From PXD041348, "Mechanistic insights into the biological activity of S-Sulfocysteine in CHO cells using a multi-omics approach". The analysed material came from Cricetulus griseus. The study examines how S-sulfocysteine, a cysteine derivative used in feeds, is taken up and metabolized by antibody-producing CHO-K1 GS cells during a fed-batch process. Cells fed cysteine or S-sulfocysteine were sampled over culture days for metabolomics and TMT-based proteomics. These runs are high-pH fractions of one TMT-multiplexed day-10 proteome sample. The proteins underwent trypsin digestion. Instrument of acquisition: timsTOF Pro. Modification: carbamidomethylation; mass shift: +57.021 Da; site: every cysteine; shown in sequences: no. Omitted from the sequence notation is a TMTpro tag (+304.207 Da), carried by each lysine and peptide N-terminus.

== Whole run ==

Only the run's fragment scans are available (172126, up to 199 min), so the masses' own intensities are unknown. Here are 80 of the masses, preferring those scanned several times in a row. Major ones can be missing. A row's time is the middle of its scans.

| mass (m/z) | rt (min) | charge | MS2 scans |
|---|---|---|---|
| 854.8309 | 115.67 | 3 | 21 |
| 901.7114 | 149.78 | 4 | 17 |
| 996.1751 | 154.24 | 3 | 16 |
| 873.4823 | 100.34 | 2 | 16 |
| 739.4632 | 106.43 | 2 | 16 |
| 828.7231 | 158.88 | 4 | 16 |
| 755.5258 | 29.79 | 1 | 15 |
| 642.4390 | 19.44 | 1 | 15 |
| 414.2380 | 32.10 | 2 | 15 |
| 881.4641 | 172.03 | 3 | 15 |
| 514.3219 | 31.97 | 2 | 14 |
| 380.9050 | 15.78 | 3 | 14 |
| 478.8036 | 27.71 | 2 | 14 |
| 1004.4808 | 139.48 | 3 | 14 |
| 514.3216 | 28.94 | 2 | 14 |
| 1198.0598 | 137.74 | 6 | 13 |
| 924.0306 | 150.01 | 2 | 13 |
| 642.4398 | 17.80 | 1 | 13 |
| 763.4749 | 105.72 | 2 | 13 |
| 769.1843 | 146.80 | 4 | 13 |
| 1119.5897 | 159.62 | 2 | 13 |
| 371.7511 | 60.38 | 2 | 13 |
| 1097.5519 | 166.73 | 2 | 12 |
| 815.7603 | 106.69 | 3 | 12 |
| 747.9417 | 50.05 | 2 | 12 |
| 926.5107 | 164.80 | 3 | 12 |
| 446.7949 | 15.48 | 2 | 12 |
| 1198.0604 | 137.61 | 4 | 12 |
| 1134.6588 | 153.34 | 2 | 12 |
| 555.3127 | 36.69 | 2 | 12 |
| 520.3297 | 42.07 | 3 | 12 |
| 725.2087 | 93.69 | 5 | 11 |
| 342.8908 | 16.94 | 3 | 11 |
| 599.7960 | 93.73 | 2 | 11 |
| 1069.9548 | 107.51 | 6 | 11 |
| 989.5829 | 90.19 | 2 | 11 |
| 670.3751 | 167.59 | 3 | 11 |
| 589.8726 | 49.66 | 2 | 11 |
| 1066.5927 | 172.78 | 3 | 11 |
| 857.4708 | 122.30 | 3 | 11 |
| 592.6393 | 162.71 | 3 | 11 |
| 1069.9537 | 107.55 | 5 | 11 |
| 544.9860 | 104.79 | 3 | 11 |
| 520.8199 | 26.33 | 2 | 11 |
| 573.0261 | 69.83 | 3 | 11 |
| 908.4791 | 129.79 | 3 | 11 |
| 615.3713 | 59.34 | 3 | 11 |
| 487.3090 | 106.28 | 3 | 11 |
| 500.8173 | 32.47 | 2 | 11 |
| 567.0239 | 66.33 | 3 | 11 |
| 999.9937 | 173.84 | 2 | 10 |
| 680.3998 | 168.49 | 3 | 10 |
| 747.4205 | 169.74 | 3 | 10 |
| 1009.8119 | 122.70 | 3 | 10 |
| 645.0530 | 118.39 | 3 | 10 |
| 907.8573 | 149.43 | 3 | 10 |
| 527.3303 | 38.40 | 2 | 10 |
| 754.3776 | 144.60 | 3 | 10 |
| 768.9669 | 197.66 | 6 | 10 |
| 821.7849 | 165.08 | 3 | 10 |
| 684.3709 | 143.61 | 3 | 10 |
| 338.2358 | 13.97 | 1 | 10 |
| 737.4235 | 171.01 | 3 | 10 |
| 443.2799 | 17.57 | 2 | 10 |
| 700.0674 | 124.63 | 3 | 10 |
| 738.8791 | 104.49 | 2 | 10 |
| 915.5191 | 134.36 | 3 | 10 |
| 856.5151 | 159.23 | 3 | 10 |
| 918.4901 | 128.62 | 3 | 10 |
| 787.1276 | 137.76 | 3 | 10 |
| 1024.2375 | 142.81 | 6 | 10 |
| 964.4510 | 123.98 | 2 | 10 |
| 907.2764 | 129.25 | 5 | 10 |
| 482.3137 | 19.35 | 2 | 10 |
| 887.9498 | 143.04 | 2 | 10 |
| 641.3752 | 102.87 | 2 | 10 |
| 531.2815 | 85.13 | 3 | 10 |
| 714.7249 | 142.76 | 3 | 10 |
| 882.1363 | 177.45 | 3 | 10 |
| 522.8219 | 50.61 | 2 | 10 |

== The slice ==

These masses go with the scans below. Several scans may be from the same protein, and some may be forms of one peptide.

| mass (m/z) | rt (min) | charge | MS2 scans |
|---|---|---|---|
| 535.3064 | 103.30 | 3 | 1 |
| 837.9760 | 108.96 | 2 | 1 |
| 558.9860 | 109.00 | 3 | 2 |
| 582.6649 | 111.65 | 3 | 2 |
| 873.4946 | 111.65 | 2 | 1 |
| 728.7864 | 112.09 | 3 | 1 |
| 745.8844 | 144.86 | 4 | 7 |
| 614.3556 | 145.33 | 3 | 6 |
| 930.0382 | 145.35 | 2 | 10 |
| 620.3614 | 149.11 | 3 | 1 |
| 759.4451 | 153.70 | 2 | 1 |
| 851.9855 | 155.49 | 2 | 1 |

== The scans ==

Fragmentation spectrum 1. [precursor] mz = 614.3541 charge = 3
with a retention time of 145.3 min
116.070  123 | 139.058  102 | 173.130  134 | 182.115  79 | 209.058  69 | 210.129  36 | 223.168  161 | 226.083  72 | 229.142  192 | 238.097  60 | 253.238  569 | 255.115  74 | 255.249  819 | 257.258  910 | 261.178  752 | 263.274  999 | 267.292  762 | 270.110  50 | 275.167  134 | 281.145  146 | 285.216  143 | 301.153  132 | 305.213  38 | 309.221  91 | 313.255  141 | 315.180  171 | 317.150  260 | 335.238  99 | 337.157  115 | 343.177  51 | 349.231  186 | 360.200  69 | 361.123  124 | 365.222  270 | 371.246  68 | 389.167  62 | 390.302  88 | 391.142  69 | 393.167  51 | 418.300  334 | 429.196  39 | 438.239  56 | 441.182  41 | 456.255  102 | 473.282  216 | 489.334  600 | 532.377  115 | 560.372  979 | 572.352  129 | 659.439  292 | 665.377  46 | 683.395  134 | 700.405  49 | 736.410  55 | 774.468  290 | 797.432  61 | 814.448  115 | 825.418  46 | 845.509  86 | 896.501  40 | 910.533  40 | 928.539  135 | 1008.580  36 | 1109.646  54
Best match: LAAVDAT(-18.01)VNQVLANR
Match probability: 0.90
Lower-ranked matches: -
Source protein: Protein disulfide-isomerase A6 (Pdia6, A0A8C2MCQ6)
Assignments:
y3+	360.200
y4+	473.282
y5+	572.352
y6+	700.405
y7+	814.448
b1+	418.300
b2+	489.334
b3+	560.372
b4+	659.439
b5+	774.468
b6+	845.509
b7+	928.539
y3-NH3+	343.177
y4-NH3+	456.255
y7-NH3+	797.432
y8-NH3+	896.501
b7-H2O+	910.533
a1+	390.302
a3+	532.377
internal-DAT(-18.01)	270.110
tag ion	305.213

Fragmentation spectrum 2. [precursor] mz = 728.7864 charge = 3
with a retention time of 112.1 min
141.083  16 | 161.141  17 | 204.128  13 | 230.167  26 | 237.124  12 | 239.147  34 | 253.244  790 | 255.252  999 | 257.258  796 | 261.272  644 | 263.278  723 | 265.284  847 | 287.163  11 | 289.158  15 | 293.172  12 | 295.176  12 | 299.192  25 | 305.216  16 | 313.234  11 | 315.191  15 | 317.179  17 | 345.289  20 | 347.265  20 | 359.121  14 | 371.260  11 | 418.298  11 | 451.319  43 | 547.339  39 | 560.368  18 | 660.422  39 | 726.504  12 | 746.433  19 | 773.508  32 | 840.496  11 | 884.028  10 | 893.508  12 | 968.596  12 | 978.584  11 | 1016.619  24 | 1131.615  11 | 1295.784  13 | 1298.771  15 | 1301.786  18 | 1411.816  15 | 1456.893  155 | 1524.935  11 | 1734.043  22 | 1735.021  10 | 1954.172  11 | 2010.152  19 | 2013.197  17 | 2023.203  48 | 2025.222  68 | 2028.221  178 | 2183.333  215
Best match: LEIINEDVAKK
Match probability: 0.70
Lower-ranked matches: -
Source protein: Protein disulfide-isomerase A6 (Pdia6, A0A8C2MCQ6), if the peptide is right
Assignments:
y1+	451.319
y7+	1411.816
y8+	1524.935
y10++	884.028
b1+	418.298
b2+	547.339
b3+	660.422
b4+	773.508
b7+	1131.615
b10+	1734.043
tag ion	305.216

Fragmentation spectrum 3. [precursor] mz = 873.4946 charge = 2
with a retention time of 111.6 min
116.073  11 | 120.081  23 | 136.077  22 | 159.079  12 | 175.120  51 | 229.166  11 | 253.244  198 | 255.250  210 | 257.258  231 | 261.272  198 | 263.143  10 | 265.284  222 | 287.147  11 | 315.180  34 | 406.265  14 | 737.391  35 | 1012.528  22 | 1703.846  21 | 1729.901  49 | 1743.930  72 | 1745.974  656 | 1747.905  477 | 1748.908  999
Best match: AAVDATVNQVLANR
Match probability: 0.60
Lower-ranked matches: -
Source protein: Protein disulfide-isomerase A6 (Pdia6, A0A8C2MCQ6), if the peptide is right
Assignments:
y1+	175.120
p+	1745.974

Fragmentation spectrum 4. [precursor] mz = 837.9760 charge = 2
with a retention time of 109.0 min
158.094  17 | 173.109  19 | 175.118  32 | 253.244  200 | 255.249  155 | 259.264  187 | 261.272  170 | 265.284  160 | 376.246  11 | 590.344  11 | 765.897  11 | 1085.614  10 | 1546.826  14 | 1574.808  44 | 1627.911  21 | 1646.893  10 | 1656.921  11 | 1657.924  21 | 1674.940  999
Best match: AVDATVNQVLANR
Match probability: 0.80
Lower-ranked matches: -
Source protein: Protein disulfide-isomerase A6 (Pdia6, A0A8C2MCQ6), if the peptide is right
Assignments:
y1+	175.118
y10+	1085.614
b1+	376.246
b3+	590.344
y1-NH3+	158.094
p+	1674.940

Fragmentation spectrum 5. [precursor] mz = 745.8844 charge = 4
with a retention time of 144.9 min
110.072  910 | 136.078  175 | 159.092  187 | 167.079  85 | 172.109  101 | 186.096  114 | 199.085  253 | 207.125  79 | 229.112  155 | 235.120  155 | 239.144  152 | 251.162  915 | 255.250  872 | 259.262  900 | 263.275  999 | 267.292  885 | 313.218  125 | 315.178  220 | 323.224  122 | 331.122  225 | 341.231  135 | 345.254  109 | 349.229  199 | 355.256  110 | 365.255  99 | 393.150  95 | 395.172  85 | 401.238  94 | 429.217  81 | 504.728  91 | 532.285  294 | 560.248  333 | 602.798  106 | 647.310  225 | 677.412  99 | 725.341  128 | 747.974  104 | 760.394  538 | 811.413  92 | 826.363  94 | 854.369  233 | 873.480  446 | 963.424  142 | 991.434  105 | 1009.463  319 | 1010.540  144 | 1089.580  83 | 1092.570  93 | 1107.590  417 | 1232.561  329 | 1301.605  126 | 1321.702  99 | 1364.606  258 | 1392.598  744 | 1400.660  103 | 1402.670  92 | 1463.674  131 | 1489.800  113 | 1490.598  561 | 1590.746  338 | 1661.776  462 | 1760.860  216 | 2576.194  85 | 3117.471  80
Best match: MCEEHQLCVVAVLPHILDTGAAGR
Match probability: 0.99
Lower-ranked matches: -
Source protein: Protein disulfide-isomerase A6 (Pdia6, A0A8C2MCQ6)
Assignments:
y6+	532.285
y7+	647.310
y8+	760.394
y9+	873.480
y10+	1010.540
y11+	1107.590
b4+	854.369
b5+	991.434
b6++	560.248
b7+	1232.561
b8+	1392.598
b10+	1590.746
b11+	1661.776
b12+	1760.860
y11-H2O+	1089.580
a8+	1364.606
imm. H	110.072

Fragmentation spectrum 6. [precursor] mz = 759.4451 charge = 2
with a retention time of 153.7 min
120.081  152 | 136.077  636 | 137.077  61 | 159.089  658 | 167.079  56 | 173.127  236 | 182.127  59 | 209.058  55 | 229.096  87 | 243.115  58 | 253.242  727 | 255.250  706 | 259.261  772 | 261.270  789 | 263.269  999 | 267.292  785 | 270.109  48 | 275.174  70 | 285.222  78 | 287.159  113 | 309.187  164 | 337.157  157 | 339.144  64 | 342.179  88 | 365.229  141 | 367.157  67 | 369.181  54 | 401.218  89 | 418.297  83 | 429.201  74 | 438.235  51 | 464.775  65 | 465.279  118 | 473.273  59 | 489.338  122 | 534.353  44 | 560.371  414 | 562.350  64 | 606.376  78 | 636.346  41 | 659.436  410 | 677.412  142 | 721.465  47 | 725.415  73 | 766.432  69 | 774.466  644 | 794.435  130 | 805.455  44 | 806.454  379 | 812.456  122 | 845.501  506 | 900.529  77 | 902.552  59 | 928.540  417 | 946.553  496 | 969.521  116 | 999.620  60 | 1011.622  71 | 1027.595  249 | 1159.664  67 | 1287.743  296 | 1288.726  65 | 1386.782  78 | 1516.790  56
Compared with scan 1, the neutral mass is about 323.16 Da lighter. The peaks in common include scan 1's b1+, b2+, b3+, b4+, b5+ and b6+.
Best match: LAAVDATVNQVL
Match probability: 0.99
Lower-ranked matches: -
Source protein: Protein disulfide-isomerase A6 (Pdia6, A0A8C2MCQ6)
Assignments:
y4+	473.273
b1+	418.297
b2+	489.338
b3+	560.371
b4+	659.436
b5+	774.466
b6+	845.501
b7+	946.553
b9+	1159.664
b11+	1386.782
b7-H2O+	928.540
b8-H2O+	1027.595
internal-VNQ	342.179

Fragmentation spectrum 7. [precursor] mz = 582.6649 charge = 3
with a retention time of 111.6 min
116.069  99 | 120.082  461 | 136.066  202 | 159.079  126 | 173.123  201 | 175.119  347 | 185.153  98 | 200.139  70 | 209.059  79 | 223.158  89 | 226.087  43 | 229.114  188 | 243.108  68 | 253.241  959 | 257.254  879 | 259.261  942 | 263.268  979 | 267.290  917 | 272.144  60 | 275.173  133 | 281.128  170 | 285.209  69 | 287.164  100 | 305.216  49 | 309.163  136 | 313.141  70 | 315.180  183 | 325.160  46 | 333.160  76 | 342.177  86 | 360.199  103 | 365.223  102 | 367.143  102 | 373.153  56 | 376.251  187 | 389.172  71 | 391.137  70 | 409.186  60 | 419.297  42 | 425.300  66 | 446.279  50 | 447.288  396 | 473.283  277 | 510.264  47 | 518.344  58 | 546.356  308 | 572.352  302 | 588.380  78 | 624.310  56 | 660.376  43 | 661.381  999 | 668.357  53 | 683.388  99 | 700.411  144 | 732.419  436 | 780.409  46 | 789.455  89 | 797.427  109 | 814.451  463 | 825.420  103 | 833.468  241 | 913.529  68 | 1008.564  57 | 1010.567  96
Compared with scan 1, the neutral mass is about 95.07 Da lighter. Shared peaks include scan 1's y3+, y4+, y5+, y6+ and y7+. Moved by the same mass: that scan's b7+ to 833.468 (b6+ here).
Best match: AAVDATVNQVLANR
Match probability: 0.99
Lower-ranked matches: -
Source protein: Protein disulfide-isomerase A6 (Pdia6, A0A8C2MCQ6)
Assignments:
y1+	175.119
y3+	360.199
y4+	473.283
y5+	572.352
y6+	700.411
y7+	814.451
y8+	913.529
b1+	376.251
b2+	447.288
b3+	546.356
b4+	661.381
b5+	732.419
b6+	833.468
y6-NH3+	683.388
y7-NH3+	797.427
a2+	419.297
internal-VNQ	342.177
tag ion	305.216

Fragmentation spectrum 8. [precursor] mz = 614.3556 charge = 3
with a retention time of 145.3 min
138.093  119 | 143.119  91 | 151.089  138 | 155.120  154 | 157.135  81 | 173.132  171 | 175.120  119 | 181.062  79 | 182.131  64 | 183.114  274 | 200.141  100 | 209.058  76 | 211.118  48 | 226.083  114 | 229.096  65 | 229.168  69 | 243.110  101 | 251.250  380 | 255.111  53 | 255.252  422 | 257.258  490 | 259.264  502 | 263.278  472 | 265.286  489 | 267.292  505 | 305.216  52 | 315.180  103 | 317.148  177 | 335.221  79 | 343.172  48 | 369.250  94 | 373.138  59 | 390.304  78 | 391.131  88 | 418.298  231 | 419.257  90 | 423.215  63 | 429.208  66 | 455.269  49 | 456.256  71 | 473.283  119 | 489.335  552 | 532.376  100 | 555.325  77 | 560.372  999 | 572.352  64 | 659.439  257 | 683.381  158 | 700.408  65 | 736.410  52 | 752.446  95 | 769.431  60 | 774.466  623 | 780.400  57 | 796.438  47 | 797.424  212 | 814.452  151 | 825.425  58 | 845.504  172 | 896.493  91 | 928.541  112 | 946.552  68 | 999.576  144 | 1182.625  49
Same precursor as scan 1 and at about the same time. The peaks in common include scan 1's b4+, b5+, b6+, b7+, y4+, y5+, y6+ and y7+.
Best match: LAAVDAT(-18.01)VNQVLANR
Match probability: 0.85
Lower-ranked matches: -
Source protein: Protein disulfide-isomerase A6 (Pdia6, A0A8C2MCQ6)
Assignments:
y1+	175.120
y4+	473.283
y5+	572.352
y6+	700.408
y7+	814.452
y11+	1182.625
b1+	418.298
b2+	489.335
b3+	560.372
b4+	659.439
b5+	774.466
b6+	845.504
b7+	928.541
y3-NH3+	343.172
y4-H2O+	455.269
y4-NH3+	456.256
y5-NH3+	555.325
y6-NH3+	683.381
y7-NH3+	797.424
y8-NH3+	896.493
a1+	390.304
a3+	532.376
tag ion	305.216

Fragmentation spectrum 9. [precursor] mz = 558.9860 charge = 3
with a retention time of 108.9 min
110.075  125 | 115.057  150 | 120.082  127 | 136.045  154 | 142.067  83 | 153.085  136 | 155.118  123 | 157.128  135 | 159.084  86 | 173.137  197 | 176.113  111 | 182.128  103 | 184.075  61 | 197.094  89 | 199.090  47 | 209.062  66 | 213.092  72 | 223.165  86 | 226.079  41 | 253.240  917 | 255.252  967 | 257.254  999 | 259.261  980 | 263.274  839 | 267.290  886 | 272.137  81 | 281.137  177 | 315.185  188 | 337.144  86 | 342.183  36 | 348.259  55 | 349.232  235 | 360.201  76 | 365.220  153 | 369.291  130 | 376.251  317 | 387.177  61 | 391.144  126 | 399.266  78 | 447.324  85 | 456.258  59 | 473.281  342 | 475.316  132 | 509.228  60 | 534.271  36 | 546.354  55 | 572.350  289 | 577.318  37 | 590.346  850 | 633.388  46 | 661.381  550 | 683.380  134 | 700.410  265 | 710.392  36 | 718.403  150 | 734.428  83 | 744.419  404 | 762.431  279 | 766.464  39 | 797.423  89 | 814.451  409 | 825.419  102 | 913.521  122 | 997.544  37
Relative to scan 7, this peptide measures about 71.04 Da lighter. The peaks in common include scan 7's b1+, y3+, y4+, y5+, y6+, y7+ and y8+. Moved by the same mass: scan 7's b3+ to 475.316 (b2+ here), b4+ to 590.346 (b3+ here), b5+ to 661.381 (b4+ here), b6+ to 762.431 (b5+ here).
Best match: AVDATVNQVLANR
Match probability: 0.99
Lower-ranked matches: -
Source protein: Protein disulfide-isomerase A6 (Pdia6, A0A8C2MCQ6)
Assignments:
y3+	360.201
y4+	473.281
y5+	572.350
y6+	700.410
y7+	814.451
y8+	913.521
b1+	376.251
b2+	475.316
b3+	590.346
b4+	661.381
b5+	762.431
y2-NH3+	272.137
y4-NH3+	456.258
y6-NH3+	683.380
y7-NH3+	797.423
y9-NH3+	997.544
b5-H2O+	744.419
a1+	348.259
a2+	447.324
a4+	633.388

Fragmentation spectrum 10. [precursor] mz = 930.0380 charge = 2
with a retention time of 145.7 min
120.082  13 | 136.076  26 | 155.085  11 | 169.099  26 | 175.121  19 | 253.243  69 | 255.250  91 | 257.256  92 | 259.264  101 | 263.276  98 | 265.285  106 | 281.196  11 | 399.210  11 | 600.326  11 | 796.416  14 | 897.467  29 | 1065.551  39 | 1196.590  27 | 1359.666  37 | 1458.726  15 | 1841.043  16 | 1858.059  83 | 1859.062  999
Best match: LAAVDATVNQVLANR
Match probability: 0.60
Lower-ranked matches: -
Source protein: Protein disulfide-isomerase A6 (Pdia6, A0A8C2MCQ6), if the peptide is right
Assignments:
y1+	175.121
y7-NH3++	399.210
p+	1859.062

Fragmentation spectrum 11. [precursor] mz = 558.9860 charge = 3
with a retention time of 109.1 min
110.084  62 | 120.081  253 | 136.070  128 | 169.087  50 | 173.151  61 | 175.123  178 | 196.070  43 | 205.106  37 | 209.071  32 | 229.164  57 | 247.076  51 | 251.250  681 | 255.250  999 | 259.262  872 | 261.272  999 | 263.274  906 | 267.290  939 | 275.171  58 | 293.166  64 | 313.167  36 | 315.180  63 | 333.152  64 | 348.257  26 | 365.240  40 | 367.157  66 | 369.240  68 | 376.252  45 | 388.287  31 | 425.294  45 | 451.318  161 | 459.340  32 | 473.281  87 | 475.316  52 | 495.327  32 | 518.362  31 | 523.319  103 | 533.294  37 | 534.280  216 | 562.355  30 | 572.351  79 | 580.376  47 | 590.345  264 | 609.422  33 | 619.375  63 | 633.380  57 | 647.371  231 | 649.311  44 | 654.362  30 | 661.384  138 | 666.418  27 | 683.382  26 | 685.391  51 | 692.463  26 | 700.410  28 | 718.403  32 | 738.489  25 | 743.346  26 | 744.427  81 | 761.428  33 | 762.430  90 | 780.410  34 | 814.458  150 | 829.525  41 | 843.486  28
The same precursor as scan 9 and at about the same time. Recurring here: that scan's b2+, b3+, b4+, b5+, y4+, y5+, y6+ and y7+.
Best match: AVDATVNQVLANR
Match probability: 0.90
Lower-ranked matches: -
Source protein: Protein disulfide-isomerase A6 (Pdia6, A0A8C2MCQ6)
Assignments:
y4+	473.281
y5+	572.351
y6+	700.410
y7+	814.458
b1+	376.252
b2+	475.316
b3+	590.345
b4+	661.384
b5+	762.430
y6-NH3+	683.382
b5-H2O+	744.427
b6-H2O+	843.486
a1+	348.257
a3+	562.355

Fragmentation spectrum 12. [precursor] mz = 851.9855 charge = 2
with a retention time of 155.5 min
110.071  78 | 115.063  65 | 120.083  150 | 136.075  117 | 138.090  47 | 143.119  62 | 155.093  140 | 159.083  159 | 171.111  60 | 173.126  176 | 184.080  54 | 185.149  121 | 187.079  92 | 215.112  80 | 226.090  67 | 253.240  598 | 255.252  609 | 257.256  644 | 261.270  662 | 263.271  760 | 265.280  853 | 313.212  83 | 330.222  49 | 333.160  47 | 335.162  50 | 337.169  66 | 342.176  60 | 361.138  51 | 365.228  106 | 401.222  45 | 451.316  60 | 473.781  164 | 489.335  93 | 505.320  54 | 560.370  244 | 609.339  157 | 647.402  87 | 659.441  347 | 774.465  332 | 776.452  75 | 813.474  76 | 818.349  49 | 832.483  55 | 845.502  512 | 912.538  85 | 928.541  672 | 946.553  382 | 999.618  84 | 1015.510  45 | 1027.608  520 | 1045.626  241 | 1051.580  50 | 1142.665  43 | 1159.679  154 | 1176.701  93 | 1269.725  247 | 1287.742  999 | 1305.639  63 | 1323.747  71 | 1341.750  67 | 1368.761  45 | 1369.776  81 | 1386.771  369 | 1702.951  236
Against scan 6, the neutral mass is about 185.08 Da heavier. Shared peaks include scan 6's b2+, b3+, b4+, b5+, b6+, b7+, b9+ and b11+.
Best match: LAAVDATVNQVLAN
Match probability: 0.99
Lower-ranked matches: -
Source protein: Protein disulfide-isomerase A6 (Pdia6, A0A8C2MCQ6)
Assignments:
b2+	489.335
b3+	560.370
b4+	659.441
b5+	774.465
b6+	845.502
b7+	946.553
b8+	1045.626
b9+	1159.679
b10+	1287.742
b11+	1386.771
b7-H2O+	928.541
b8-H2O+	1027.608
b10-H2O+	1269.725
b11-H2O+	1368.761
b11-NH3+	1369.776
internal-AV-CO	143.119
internal-AV	171.111
internal-VNQ	342.176

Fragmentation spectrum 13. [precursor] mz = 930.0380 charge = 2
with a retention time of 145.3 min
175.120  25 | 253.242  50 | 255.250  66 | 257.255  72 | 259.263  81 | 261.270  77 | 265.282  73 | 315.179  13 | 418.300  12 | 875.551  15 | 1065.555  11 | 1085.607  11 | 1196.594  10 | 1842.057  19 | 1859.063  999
Best match: LAAVDATVNQVLANR
Match probability: 0.60
Lower-ranked matches: -
Source protein: Protein disulfide-isomerase A6 (Pdia6, A0A8C2MCQ6), if the peptide is right
Assignments:
y1+	175.120
y10+	1085.607
b1+	418.300
p+	1859.063

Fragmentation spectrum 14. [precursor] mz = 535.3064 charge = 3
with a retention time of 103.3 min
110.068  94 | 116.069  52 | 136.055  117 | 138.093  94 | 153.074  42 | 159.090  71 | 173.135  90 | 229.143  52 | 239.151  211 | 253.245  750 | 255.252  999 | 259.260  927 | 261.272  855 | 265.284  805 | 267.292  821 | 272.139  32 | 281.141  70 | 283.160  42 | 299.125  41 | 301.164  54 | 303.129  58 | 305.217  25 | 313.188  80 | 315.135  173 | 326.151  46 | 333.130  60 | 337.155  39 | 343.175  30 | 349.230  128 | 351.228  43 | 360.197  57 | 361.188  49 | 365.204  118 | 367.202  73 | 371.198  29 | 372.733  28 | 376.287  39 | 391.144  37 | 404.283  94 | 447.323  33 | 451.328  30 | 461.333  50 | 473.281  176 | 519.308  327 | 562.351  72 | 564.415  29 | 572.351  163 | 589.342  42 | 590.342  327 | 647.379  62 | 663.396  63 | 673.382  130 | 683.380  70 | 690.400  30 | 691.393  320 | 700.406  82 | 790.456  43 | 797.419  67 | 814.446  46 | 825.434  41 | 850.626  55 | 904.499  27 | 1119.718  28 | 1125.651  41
Against scan 9, the neutral mass is about 71.04 Da lighter. Recurring here: that scan's y3+, y4+, y5+, y6+ and y7+. Shifted by that mass: scan 9's b2+ to 404.283 (b1+ here), b3+ to 519.308 (b2+ here), b4+ to 590.342 (b3+ here), b5+ to 691.393 (b4+ here).
Best match: VDATVNQVLANR
Match probability: 0.99
Lower-ranked matches: -
Source protein: Protein disulfide-isomerase A6 (Pdia6, A0A8C2MCQ6)
Assignments:
y3+	360.197
y4+	473.281
y5+	572.351
y6+	700.406
y7+	814.446
b1+	404.283
b2+	519.308
b3+	590.342
b4+	691.393
b5+	790.456
b6+	904.499
y2-NH3+	272.139
y3-NH3+	343.175
y6-NH3+	683.380
y7-NH3+	797.419
b4-H2O+	673.382
a1+	376.287
a3+	562.351
a4+	663.396

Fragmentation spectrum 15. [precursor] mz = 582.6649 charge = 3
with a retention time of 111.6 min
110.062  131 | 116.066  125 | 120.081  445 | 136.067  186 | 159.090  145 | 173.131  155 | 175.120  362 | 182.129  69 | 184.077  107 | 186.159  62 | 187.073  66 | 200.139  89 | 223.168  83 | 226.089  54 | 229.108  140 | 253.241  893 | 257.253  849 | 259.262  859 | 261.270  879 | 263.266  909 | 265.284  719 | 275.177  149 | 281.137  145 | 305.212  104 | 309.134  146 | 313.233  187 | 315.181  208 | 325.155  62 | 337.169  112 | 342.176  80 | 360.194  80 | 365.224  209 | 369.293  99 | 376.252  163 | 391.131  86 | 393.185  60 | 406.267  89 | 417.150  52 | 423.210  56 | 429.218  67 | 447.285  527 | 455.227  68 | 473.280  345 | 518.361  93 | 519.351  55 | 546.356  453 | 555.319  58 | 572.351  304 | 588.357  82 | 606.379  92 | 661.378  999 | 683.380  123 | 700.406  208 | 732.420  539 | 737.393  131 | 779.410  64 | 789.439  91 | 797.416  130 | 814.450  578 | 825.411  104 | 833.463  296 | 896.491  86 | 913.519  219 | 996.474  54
Same precursor as scan 7 and at about the same time. The peaks in common include that scan's b6+, y1+, y3+, y4+, y5+, y6+, y7+ and y8+.
Best match: AAVDATVNQVLANR
Match probability: 0.99
Lower-ranked matches: -
Source protein: Protein disulfide-isomerase A6 (Pdia6, A0A8C2MCQ6)
Assignments:
y1+	175.120
y3+	360.194
y4+	473.280
y5+	572.351
y6+	700.406
y7+	814.450
y8+	913.519
b1+	376.252
b2+	447.285
b3+	546.356
b4+	661.378
b5+	732.420
b6+	833.463
y5-NH3+	555.319
y6-NH3+	683.380
y7-NH3+	797.416
y8-NH3+	896.491
a3+	518.361
internal-VNQ	342.176
tag ion	305.212

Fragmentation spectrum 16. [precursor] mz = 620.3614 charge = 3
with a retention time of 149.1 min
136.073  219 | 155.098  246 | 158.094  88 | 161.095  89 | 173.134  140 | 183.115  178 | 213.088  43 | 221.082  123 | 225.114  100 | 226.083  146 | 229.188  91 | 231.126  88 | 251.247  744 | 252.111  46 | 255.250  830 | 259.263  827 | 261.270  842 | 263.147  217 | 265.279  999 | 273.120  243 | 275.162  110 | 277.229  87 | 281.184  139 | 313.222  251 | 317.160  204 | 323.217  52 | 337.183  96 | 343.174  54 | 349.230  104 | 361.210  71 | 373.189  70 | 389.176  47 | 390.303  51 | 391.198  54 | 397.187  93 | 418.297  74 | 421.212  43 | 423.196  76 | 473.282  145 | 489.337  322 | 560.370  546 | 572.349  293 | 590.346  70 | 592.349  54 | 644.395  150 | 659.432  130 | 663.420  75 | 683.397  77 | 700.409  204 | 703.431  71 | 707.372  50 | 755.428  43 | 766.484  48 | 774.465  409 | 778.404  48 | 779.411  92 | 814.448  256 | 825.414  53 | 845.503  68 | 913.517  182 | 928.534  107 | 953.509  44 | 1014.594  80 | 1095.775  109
Against scan 8, the neutral mass is about 18.02 Da heavier. Recurring here: that scan's b3+, b4+, b5+, b6+, y4+, y5+, y6+ and y7+.
Best match: LAAVDATVNQVLANR
Match probability: 0.99
Lower-ranked matches: -
Source protein: Protein disulfide-isomerase A6 (Pdia6, A0A8C2MCQ6)
Assignments:
y4+	473.282
y5+	572.349
y6+	700.409
y7+	814.448
y8+	913.517
b1+	418.297
b2+	489.337
b3+	560.370
b4+	659.432
b5+	774.465
b6+	845.503
y1-NH3+	158.094
y3-NH3+	343.174
b7-H2O+	928.534
a1+	390.303

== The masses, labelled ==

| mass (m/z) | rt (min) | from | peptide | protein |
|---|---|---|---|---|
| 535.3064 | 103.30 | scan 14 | VDATVNQVLANR | Pdia6 |
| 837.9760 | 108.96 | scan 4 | AVDATVNQVLANR (uncertain) | Pdia6, if the peptide is right |
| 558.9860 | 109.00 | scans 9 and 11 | AVDATVNQVLANR | Pdia6 |
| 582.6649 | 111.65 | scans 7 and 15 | AAVDATVNQVLANR | Pdia6 |
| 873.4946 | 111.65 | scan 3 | AAVDATVNQVLANR (uncertain) | Pdia6, if the peptide is right |
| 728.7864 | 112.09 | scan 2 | LEIINEDVAKK (uncertain) | Pdia6, if the peptide is right |
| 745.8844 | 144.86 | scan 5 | MCEEHQLCVVAVLPHILDTGAAGR | Pdia6 |
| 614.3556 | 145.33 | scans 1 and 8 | LAAVDAT(-18.01)VNQVLANR | Pdia6 |
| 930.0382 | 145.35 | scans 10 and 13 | LAAVDATVNQVLANR (uncertain) | Pdia6, if the peptide is right |
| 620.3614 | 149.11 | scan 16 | LAAVDATVNQVLANR | Pdia6 |
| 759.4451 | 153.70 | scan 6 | LAAVDATVNQVL | Pdia6 |
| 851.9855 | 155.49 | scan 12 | LAAVDATVNQVLAN | Pdia6 |

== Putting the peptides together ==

- Scans 1, 5, 6, 7, 8, 9, 11, 12, 14, 15 and 16: 7 peptides of Protein disulfide-isomerase A6 (Pdia6, A0A8C2MCQ6). These scans cover residues 222-236 and 295-318 of its 445 residues. Scans 2, 3, 4, 10 and 13 may belong here too.